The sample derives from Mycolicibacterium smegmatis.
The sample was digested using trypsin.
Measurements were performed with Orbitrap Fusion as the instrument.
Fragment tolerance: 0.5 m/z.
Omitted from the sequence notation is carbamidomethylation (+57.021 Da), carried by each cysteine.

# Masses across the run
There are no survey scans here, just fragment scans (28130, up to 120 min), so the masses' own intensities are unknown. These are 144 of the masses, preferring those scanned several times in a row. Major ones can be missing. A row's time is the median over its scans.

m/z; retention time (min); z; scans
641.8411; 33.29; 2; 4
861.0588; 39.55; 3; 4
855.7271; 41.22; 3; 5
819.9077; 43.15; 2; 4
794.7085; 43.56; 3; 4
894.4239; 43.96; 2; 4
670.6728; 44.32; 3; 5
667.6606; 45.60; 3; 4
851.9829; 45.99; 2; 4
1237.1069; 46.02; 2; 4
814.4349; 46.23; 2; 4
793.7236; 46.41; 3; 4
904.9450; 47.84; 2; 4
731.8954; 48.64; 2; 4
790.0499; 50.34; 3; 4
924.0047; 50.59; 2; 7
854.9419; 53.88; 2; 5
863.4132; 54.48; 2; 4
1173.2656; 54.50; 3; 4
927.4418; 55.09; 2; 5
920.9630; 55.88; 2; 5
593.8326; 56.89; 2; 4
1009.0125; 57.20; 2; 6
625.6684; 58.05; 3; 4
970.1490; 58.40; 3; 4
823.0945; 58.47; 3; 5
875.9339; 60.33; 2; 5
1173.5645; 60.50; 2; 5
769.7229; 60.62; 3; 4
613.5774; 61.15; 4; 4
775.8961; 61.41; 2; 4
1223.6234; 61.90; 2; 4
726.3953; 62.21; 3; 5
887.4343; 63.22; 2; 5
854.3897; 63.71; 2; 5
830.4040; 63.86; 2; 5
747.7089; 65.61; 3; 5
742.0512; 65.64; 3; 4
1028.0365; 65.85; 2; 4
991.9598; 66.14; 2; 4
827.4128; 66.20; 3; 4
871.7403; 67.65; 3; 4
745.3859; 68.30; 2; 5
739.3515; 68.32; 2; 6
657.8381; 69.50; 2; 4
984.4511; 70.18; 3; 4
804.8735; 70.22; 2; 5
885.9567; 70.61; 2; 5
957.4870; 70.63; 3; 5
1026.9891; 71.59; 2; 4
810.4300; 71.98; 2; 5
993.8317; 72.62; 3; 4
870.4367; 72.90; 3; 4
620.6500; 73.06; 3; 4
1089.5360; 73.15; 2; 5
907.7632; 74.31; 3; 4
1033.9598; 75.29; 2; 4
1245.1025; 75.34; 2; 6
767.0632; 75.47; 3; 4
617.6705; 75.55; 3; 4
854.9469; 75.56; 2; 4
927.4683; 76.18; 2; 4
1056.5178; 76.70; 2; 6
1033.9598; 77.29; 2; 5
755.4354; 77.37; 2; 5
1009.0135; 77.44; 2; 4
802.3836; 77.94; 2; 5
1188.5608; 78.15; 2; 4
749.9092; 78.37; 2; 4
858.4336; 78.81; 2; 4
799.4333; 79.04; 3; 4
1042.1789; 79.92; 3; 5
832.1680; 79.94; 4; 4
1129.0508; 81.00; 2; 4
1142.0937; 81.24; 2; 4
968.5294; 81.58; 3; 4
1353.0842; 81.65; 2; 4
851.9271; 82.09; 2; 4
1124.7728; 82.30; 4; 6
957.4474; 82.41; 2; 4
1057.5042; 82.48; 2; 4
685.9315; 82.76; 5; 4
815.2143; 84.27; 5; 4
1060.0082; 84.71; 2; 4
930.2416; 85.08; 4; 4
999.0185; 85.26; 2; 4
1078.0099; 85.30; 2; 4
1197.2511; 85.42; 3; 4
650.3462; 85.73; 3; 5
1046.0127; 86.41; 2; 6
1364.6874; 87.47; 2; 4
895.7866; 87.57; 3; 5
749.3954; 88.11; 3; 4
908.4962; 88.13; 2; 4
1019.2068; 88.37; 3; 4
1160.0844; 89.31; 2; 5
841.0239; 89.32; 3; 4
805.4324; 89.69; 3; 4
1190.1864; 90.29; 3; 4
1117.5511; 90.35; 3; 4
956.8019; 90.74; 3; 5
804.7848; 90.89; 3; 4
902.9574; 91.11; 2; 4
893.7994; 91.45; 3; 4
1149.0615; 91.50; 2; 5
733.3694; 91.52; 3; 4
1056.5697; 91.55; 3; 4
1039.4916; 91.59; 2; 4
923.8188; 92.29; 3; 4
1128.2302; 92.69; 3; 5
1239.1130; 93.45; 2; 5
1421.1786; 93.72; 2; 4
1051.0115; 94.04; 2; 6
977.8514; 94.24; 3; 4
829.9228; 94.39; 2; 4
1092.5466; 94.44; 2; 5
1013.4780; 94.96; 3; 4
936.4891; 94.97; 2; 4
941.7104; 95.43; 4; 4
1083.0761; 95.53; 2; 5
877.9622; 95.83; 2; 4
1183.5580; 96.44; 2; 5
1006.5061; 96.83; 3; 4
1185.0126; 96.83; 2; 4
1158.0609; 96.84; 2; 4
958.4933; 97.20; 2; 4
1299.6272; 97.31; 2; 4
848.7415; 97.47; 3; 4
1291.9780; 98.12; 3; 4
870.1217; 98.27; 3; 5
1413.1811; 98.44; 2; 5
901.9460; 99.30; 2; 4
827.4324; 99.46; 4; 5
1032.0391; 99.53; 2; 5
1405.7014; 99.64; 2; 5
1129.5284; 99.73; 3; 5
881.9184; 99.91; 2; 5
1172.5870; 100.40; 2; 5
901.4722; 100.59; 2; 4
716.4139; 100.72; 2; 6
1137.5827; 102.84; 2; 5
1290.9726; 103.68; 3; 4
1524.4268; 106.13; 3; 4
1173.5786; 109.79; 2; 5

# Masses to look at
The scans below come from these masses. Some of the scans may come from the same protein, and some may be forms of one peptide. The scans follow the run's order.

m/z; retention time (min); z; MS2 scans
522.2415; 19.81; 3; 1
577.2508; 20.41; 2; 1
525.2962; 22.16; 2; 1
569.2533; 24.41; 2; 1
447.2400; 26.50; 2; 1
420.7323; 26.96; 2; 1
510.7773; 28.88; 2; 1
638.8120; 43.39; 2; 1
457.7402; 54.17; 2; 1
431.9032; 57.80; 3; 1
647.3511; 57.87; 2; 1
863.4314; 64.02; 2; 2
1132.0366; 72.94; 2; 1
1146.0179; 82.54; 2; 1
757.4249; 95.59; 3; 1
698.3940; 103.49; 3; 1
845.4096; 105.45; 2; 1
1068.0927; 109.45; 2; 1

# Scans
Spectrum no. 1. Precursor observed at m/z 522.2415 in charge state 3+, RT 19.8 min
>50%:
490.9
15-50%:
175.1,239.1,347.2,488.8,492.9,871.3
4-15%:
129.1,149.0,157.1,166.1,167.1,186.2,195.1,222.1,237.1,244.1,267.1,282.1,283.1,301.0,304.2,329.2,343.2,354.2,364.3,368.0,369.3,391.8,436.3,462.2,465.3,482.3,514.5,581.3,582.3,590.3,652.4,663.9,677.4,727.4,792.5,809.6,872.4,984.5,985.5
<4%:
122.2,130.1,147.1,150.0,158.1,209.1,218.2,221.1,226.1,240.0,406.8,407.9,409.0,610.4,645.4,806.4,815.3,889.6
Peak labels: 175.1 y1, 347.2 y3, 462.2 y4, 590.3 y5, 727.4 y6, 364.3 y6²⁺, 871.3 y8, 436.3 y8²⁺, 984.5 y9, 492.9 y9²⁺, 663.9 y12²⁺, 239.1 b2, 482.3 b4, 581.3 b5, 157.1 y1-H2O, 221.1 b2-H2O, 677.4 b6-NH3, 872.4 y8 13C
Best hit: THENVIGSHQDGDR - confident
Source protein: Pyridine nucleotide-disulfide oxidoreductase dimerization region (gorA, I7G0D4)

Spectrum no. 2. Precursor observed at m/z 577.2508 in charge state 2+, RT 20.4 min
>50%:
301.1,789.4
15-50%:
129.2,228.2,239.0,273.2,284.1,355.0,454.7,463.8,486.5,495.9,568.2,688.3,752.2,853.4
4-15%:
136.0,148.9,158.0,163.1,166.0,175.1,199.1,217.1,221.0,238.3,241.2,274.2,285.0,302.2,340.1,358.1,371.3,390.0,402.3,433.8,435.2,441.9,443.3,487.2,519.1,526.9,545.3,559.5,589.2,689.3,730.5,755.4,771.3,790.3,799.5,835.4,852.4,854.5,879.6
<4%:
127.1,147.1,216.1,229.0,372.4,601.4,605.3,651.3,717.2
Peak labels: 175.1 y1, 435.2 y3, 752.2 y6, 853.4 y7, 495.9 y8²⁺, 301.1 b2, 402.3 b3, 158.0 y1-NH3, 835.4 y7-H2O, 284.1 b2-NH3, 273.2 a2, 568.2 precursor-H2O²⁺, 854.5 y7 13C
Best hit: YHTSDDIM[+15.9949]R - confident
Source protein: Pyridine nucleotide-disulfide oxidoreductase dimerization region (gorA, I7G0D4)

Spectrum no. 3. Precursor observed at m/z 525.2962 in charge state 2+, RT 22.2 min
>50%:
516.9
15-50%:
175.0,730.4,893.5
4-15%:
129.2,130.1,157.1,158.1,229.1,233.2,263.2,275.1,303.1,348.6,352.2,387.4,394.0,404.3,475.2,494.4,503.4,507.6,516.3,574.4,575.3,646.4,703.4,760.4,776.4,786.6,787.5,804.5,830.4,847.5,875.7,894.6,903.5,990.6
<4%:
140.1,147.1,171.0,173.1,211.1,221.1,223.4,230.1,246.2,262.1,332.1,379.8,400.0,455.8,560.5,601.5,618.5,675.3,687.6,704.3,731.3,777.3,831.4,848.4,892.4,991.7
Peak labels: 175.0 y1, 246.2 y2, 404.3 y4, 475.2 y5, 574.4 y6, 730.4 y8, 893.5 y9, 575.3 b5, 646.4 b6, 703.4 b7, 804.5 b8, 157.1 y1-H2O, 303.1 b2-NH3, 129.2 a1, 776.4 a8, 847.5 a9, 229.1 y2-NH3 or y5-H2O²⁺, 516.3 precursor-H2O²⁺, 704.3 b7 13C, 731.3 y8 13C, 894.6 y9 13C
Best hit: RYGVVAGTAR - confident
Source protein: Nicotinate phosphoribosyltransferase (MSMEI_4784, I7G6B0)

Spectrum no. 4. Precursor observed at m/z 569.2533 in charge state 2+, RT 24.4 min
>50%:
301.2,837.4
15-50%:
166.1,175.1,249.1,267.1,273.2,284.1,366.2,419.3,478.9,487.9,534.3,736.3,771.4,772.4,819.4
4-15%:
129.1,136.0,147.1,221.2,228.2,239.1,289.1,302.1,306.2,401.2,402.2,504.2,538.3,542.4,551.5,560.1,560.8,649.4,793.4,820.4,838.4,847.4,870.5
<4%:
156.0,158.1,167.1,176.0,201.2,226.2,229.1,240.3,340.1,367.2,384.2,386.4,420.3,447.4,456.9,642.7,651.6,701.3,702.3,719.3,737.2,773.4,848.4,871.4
Compared with scan 2, the neutral mass is about 16.00 Da lighter. The peaks in common include scan 2's b2 and y1. Moved by the same mass, divided by the ion's charge: scan 2's y3 to 419.3, y6 to 736.3, y7 to 837.4, y8²⁺ to 487.9.
Peak labels: 175.1 y1, 306.2 y2, 419.3 y3, 534.3 y4, 649.4 y5, 736.3 y6, 837.4 y7, 487.9 y8²⁺, 301.2 b2, 158.1 y1-NH3, 289.1 y2-NH3, 401.2 y3-H2O, 819.4 y7-H2O, 478.9 y8-H2O²⁺, 284.1 b2-NH3, 384.2 b3-H2O, 701.3 b6-H2O, 273.2 a2, 560.1 precursor-H2O²⁺, 420.3 y3 13C, 737.2 y6 13C, 838.4 y7 13C
Best hit: YHTSDDIMR - confident
Source protein: Pyridine nucleotide-disulfide oxidoreductase dimerization region (gorA, I7G0D4)

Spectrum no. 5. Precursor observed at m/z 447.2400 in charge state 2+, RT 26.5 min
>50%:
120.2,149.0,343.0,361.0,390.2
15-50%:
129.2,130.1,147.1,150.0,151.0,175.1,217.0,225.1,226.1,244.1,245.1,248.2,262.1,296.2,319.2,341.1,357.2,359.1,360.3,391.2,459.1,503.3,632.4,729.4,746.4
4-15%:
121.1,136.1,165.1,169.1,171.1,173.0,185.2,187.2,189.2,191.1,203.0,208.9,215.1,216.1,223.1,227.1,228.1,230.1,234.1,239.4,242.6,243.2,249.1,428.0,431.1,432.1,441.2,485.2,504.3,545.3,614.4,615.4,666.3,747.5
Peak labels: 147.1 y1, 248.2 y2, 319.2 y3, 390.2 y4, 503.3 y5, 632.4 y6, 746.4 y7, 262.1 b2, 391.2 b3, 504.3 b4, 129.2 y1-H2O, 230.1 y2-H2O, 485.2 y5-H2O, 244.1 b2-H2O, 234.1 a2, 729.4 b7-H2O or y7-NH3, 747.5 y7 13C
Best hit: FNEIAATK - confident
Source protein: Pyridine nucleotide-disulfide oxidoreductase dimerization region (gorA, I7G0D4)

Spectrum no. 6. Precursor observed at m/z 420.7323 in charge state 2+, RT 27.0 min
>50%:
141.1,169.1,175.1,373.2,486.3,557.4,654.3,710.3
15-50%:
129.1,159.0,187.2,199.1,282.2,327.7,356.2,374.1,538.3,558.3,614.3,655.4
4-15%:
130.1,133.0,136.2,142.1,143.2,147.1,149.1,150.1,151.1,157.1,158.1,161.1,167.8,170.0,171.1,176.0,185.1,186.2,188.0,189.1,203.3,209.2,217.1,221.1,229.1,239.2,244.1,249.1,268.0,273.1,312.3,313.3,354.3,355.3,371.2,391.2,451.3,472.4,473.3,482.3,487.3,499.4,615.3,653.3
Peak labels: 175.1 y1, 373.2 y3, 486.3 y4, 557.4 y5, 654.3 y6, 327.7 y6²⁺, 187.2 b2, 157.1 y1-H2O, 158.1 y1-NH3, 356.2 y3-NH3, 169.1 b2-H2O, 159.0 a2, 374.1 y3 13C, 487.3 y4 13C, 558.3 y5 13C, 655.4 y6 13C
Best hit: GEPAIPTR - confident
Source protein: Nicotinate phosphoribosyltransferase (MSMEI_4784, I7G6B0)

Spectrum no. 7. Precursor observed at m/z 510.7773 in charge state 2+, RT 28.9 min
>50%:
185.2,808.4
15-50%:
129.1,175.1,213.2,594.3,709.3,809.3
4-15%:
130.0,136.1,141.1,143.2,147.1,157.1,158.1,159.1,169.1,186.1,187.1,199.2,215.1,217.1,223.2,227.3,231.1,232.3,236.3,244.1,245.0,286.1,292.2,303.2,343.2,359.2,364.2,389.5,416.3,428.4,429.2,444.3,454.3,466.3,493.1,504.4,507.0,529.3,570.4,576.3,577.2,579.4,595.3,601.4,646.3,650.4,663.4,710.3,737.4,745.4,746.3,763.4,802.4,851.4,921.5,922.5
Peak labels: 175.1 y1, 303.2 y2, 466.3 y3, 594.3 y4, 709.3 y5, 808.4 y6, 921.5 y7, 213.2 b2, 157.1 y1-H2O, 286.1 y2-NH3, 577.2 y4-NH3, 185.2 a2, 136.1 immonium Y, 595.3 y4 13C, 710.3 y5 13C, 809.3 y6 13C, 922.5 y7 13C
Best hit: VIVDQYQR - confident
Source protein: Pyridine nucleotide-disulfide oxidoreductase dimerization region (gorA, I7G0D4)

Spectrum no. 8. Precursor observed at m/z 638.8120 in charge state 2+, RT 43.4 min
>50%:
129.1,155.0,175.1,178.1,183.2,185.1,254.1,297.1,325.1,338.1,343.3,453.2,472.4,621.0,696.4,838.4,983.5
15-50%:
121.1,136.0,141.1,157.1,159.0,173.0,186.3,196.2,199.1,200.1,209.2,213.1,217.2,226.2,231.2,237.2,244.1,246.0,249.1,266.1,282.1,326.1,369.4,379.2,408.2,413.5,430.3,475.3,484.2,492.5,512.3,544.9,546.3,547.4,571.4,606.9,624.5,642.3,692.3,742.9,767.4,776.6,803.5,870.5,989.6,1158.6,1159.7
Peak labels: 175.1 y1, 338.1 y2, 453.2 y3, 696.4 y6, 767.4 y7, 838.4 y8, 157.1 y1-H2O, 136.0 immonium Y
Best hit: IDPIAAGGEDYR - probable
Source protein: Pyridine nucleotide-disulfide oxidoreductase dimerization region (gorA, I7G0D4)

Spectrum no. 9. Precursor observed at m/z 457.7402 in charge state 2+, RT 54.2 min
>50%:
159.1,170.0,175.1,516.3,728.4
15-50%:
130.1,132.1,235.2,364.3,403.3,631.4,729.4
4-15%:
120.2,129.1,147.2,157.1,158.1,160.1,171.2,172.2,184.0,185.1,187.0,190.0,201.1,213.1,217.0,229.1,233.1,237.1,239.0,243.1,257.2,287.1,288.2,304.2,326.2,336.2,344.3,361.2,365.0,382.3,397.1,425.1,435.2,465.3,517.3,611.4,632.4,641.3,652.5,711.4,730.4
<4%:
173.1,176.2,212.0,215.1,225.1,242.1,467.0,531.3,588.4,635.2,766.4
Peak labels: 175.1 y1, 304.2 y2, 403.3 y3, 516.3 y4, 631.4 y5, 728.4 y6, 611.4 b5, 157.1 y1-H2O, 711.4 y6-NH3, 517.3 y4 13C, 632.4 y5 13C, 729.4 y6 13C
Best hit: WPDIVER - confident
Source protein: Pyridine nucleotide-disulfide oxidoreductase dimerization region (gorA, I7G0D4)

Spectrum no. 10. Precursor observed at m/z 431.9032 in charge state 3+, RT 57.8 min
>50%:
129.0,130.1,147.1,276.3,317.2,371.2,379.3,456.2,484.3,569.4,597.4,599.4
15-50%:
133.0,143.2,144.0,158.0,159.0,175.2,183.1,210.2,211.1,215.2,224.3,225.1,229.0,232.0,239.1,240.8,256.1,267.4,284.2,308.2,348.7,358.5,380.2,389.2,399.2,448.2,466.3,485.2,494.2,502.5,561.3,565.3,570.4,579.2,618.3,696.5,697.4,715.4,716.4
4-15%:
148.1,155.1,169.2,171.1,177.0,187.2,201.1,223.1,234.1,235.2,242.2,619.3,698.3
Peak labels: 147.1 y1, 317.2 y3, 618.3 y5, 715.4 y6, 358.5 y6²⁺, 129.0 b2, 379.3 b4, 466.3 b5, 579.2 b6, 448.2 b5-H2O, 242.2 b3 or y2-H2O, 159.0 immonium W, 380.2 b4 13C, 619.3 y5 13C
Best hit: AGLHSLPWDGLK - confident
Source protein: Nicotinate phosphoribosyltransferase (MSMEI_4784, I7G6B0)

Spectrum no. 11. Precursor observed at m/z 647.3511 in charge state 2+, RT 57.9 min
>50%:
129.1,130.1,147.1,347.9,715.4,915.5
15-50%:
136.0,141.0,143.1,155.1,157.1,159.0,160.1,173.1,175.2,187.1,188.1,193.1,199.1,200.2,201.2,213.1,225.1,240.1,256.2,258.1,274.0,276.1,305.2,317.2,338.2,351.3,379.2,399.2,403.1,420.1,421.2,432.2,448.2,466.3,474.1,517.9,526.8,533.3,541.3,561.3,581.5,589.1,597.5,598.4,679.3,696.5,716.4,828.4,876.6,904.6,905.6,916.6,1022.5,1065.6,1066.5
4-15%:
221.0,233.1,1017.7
The same neutral mass as scan 10, in a different charge state and at about the same time. Recurring here: scan 10's b2, b4, b5, y1, y3 and y6.
Peak labels: 147.1 y1, 317.2 y3, 432.2 y4, 715.4 y6, 828.4 y7, 915.5 y8, 526.8 y9²⁺, 129.1 b2, 379.2 b4, 466.3 b5, 448.2 b5-H2O, 561.3 b6-H2O, 517.9 b10²⁺ or y9-H2O²⁺, 159.0 immonium W, 716.4 y6 13C, 916.6 y8 13C
Best hit: AGLHSLPWDGLK - confident
Source protein: Nicotinate phosphoribosyltransferase (MSMEI_4784, I7G6B0)

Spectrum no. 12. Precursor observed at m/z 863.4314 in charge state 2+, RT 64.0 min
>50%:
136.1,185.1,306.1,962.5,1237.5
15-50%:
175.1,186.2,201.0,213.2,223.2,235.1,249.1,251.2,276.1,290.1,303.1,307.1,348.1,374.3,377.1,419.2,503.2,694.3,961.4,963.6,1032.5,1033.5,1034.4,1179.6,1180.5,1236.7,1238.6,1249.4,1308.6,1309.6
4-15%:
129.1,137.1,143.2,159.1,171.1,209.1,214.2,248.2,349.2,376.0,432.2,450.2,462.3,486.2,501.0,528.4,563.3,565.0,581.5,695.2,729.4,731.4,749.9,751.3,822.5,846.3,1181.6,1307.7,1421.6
Peak labels: 175.1 y1, 303.1 y2, 374.3 y3, 503.2 y4, 961.4 y9, 1032.5 y10, 1179.6 y11, 1236.7 y12, 1307.7 y13, 143.2 b2, 306.1 b3, 419.2 b4, 694.3 b7, 822.5 b9, 486.2 y4-NH3, 462.3 a5, 136.1 immonium Y, 695.2 b7 13C
Best hit: AAYLAGFAGSSNLEAQR - confident
Source protein: Nicotinate phosphoribosyltransferase (MSMEI_4784, I7G6B0)

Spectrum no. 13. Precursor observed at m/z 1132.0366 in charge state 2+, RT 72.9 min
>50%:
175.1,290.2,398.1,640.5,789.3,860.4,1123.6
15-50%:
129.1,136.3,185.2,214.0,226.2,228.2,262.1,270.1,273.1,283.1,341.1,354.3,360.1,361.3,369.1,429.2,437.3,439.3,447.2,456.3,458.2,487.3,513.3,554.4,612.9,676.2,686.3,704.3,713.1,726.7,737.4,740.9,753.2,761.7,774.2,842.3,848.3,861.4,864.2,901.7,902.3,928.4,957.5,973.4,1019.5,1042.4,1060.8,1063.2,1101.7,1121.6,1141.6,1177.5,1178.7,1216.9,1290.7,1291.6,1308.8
Peak labels: 175.1 y1, 290.2 y2, 704.3 y6, 1019.5 y10, 1177.5 y12, 1290.7 y13, 398.1 b3, 676.2 b5, 789.3 b6, 860.4 b7, 973.4 b8, 686.3 y6-H2O, 842.3 b7-H2O, 861.4 b7 13C, 1291.6 y13 13C
Best hit: MEHYDLAIIGTGSGNSIVDDR - confident
Source protein: Pyridine nucleotide-disulfide oxidoreductase dimerization region (gorA, I7G0D4)

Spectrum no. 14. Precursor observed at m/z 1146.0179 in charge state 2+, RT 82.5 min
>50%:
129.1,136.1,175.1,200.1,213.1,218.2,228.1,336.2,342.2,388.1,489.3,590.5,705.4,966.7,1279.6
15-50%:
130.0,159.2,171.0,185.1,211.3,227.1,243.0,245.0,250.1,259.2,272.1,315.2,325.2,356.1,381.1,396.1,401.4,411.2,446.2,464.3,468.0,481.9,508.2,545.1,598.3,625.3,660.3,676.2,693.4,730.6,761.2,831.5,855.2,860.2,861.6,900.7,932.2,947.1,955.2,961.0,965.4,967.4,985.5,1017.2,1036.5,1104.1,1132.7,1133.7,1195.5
Peak labels: 218.2 y2, 388.1 y4, 489.3 y5, 590.5 y6, 705.4 y7, 965.4 y9, 1036.5 y10, 1279.6 y12, 228.1 b2, 342.2 b3, 129.1 y1-H2O, 831.5 b8-H2O, 200.1 a2, 136.1 immonium Y, 159.2 immonium W
Best hit: VQNYGDTAYGWAMEDTTGIAK - confident
Source protein: Pyridine nucleotide-disulfide oxidoreductase dimerization region (gorA, I7G0D4)

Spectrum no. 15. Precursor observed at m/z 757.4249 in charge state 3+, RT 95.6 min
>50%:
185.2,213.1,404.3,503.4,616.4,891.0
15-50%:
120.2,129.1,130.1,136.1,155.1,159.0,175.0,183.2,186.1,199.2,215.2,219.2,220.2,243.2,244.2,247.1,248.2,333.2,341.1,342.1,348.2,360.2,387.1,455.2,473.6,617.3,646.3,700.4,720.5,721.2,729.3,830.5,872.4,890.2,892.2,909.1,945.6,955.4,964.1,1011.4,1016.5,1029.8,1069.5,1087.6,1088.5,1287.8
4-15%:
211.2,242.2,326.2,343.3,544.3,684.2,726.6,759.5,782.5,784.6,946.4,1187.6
Peak labels: 175.0 y1, 333.2 y3, 404.3 y4, 503.4 y5, 616.4 y6, 729.3 y7, 830.5 y8, 945.6 y9, 473.6 y9²⁺, 1016.5 y10, 1087.6 y11, 544.3 y11²⁺, 1287.8 y13, 1029.8 y20²⁺, 213.1 b2, 326.2 b3, 455.2 b4, 215.2 y2-NH3, 387.1 y4-NH3, 964.1 y19-H2O²⁺, 185.2 a2, 617.3 y6 13C, 946.4 y9 13C, 1088.5 y11 13C
Best hit: IVLELDDGKTVAADTLLVATGR - confident
Source protein: Pyridine nucleotide-disulfide oxidoreductase dimerization region (gorA, I7G0D4)

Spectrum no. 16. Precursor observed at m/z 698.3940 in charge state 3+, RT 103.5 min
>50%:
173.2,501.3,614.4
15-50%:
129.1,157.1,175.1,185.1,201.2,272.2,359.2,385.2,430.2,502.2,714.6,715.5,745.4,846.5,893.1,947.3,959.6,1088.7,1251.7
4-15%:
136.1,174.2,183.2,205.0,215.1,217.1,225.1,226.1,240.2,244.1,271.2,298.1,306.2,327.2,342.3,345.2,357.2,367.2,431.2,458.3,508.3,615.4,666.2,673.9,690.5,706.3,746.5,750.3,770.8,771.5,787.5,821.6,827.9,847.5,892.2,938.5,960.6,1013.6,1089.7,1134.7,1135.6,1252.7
Peak labels: 175.1 y1, 359.2 y3, 430.2 y4, 501.3 y5, 614.4 y6, 745.4 y7, 846.5 y8, 959.6 y9, 1088.7 y10, 1251.7 y11, 690.5 y12²⁺, 947.3 y17²⁺, 201.2 b2, 272.2 b3, 385.2 b4, 1134.7 b10, 157.1 y1-H2O, 271.2 y2-NH3, 183.2 b2-H2O, 367.2 b4-H2O, 173.2 a2, 244.1 a3, 136.1 immonium Y, 431.2 y4 13C, 502.2 y5 13C, 615.4 y6 13C, 746.5 y7 13C, 847.5 y8 13C, 960.6 y9 13C, 1089.7 y10 13C, 1135.6 b10 13C, 1252.7 y11 13C
Best hit: TVALLTDKYELTMLAAALR - confident
Source protein: Nicotinate phosphoribosyltransferase (MSMEI_4784, I7G6B0)

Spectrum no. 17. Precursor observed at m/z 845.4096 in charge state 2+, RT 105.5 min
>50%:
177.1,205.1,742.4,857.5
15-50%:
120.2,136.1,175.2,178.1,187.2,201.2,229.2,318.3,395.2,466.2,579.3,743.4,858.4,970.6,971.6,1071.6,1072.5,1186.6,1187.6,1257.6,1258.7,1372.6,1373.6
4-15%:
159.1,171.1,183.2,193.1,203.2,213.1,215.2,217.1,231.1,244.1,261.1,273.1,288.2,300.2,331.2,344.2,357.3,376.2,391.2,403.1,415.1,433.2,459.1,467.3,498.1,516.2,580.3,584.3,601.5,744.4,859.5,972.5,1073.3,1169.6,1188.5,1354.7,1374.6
Peak labels: 175.2 y1, 395.2 y3, 466.2 y4, 579.3 y5, 742.4 y6, 857.5 y7, 970.6 y8, 1071.6 y9, 1186.6 y10, 1257.6 y11, 1372.6 y12, 205.1 b2, 318.3 b3, 433.2 b4, 1169.6 y10-NH3, 1354.7 y12-H2O, 187.2 b2-H2O, 300.2 b3-H2O, 415.1 b4-H2O, 601.5 b6-H2O, 177.1 a2, 120.2 immonium F, 136.1 immonium Y, 467.3 y4 13C, 580.3 y5 13C, 743.4 y6 13C, 858.4 y7 13C, 971.6 y8 13C, 1072.5 y9 13C, 1187.6 y10 13C, 1258.7 y11 13C, 1373.6 y12 13C
Best hit: GFLDADTLDYLAGYR - confident
Source protein: Nicotinate phosphoribosyltransferase (MSMEI_4784, I7G6B0)

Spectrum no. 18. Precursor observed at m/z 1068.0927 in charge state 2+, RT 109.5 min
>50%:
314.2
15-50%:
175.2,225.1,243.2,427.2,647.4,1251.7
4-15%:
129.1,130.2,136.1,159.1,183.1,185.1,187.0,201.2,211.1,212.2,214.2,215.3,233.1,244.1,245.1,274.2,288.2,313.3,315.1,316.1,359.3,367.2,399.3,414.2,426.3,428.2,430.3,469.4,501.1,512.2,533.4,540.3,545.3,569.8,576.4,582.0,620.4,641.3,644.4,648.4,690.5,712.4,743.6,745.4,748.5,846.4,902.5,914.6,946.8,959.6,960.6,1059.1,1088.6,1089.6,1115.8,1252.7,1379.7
Compared with scan 16, the neutral mass is about 42.01 Da heavier. Recurring here: that scan's y3, y4, y7, y8, y9, y10, y11 and y12²⁺. Shifted by that mass: scan 16's b2 to 243.2, b3 to 314.2, b4 to 427.2.
Peak labels: 175.2 y1, 288.2 y2, 359.3 y3, 430.3 y4, 745.4 y7, 846.4 y8, 959.6 y9, 1088.6 y10, 1251.7 y11, 1379.7 y12, 690.5 y12²⁺, 243.2 b2, 314.2 b3, 427.2 b4, 540.3 b5, 641.3 b6, 902.5 y16-H2O²⁺, 225.1 b2-H2O, 399.3 a4, 1059.1 precursor-H2O²⁺, 136.1 immonium Y, 428.2 b4 13C, 960.6 y9 13C, 1089.6 y10 13C, 1252.7 y11 13C
Best hit: [+42.0106]-TVALLTDKYELTMLAAALR - confident
Source protein: Nicotinate phosphoribosyltransferase (MSMEI_4784, I7G6B0)

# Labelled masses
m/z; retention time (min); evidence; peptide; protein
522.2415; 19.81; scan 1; THENVIGSHQDGDR; gorA
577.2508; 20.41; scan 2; YHTSDDIM[+15.9949]R; gorA
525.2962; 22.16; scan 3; RYGVVAGTAR; Nicotinate phosphoribosyltransferase (I7G6B0)
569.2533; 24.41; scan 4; YHTSDDIMR; gorA
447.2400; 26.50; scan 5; FNEIAATK; gorA
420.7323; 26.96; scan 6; GEPAIPTR; Nicotinate phosphoribosyltransferase (I7G6B0)
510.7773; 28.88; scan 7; VIVDQYQR; gorA
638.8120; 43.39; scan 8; IDPIAAGGEDYR; gorA
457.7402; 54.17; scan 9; WPDIVER; gorA
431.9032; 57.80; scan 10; AGLHSLPWDGLK; Nicotinate phosphoribosyltransferase (I7G6B0)
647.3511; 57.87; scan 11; AGLHSLPWDGLK; Nicotinate phosphoribosyltransferase (I7G6B0)
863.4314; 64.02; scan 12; AAYLAGFAGSSNLEAQR; Nicotinate phosphoribosyltransferase (I7G6B0)
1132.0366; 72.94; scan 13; MEHYDLAIIGTGSGNSIVDDR; gorA
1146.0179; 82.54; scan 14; VQNYGDTAYGWAMEDTTGIAK; gorA
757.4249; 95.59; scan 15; IVLELDDGKTVAADTLLVATGR; gorA
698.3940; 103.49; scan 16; TVALLTDKYELTMLAAALR; Nicotinate phosphoribosyltransferase (I7G6B0)
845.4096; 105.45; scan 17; GFLDADTLDYLAGYR; Nicotinate phosphoribosyltransferase (I7G6B0)
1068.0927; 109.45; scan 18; [+42.0106]-TVALLTDKYELTMLAAALR; Nicotinate phosphoribosyltransferase (I7G6B0)

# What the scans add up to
- Scans 1, 2, 4, 5, 7, 8, 9, 13, 14 and 15: 9 peptides of Pyridine nucleotide-disulfide oxidoreductase dimerization region (gorA, I7G0D4). These scans cover residues 1-21, 77-83, 88-99, 159-167, 219-226, 231-266, 288-295 and 377-397 of its 461 residues.
- Scans 3, 6, 10, 11, 12, 16, 17 and 18: 6 peptides of Nicotinate phosphoribosyltransferase (MSMEI_4784, I7G6B0). These scans cover residues 2-20, 42-51, 71-85, 167-183, 406-417 and 421-428 of its 434 residues.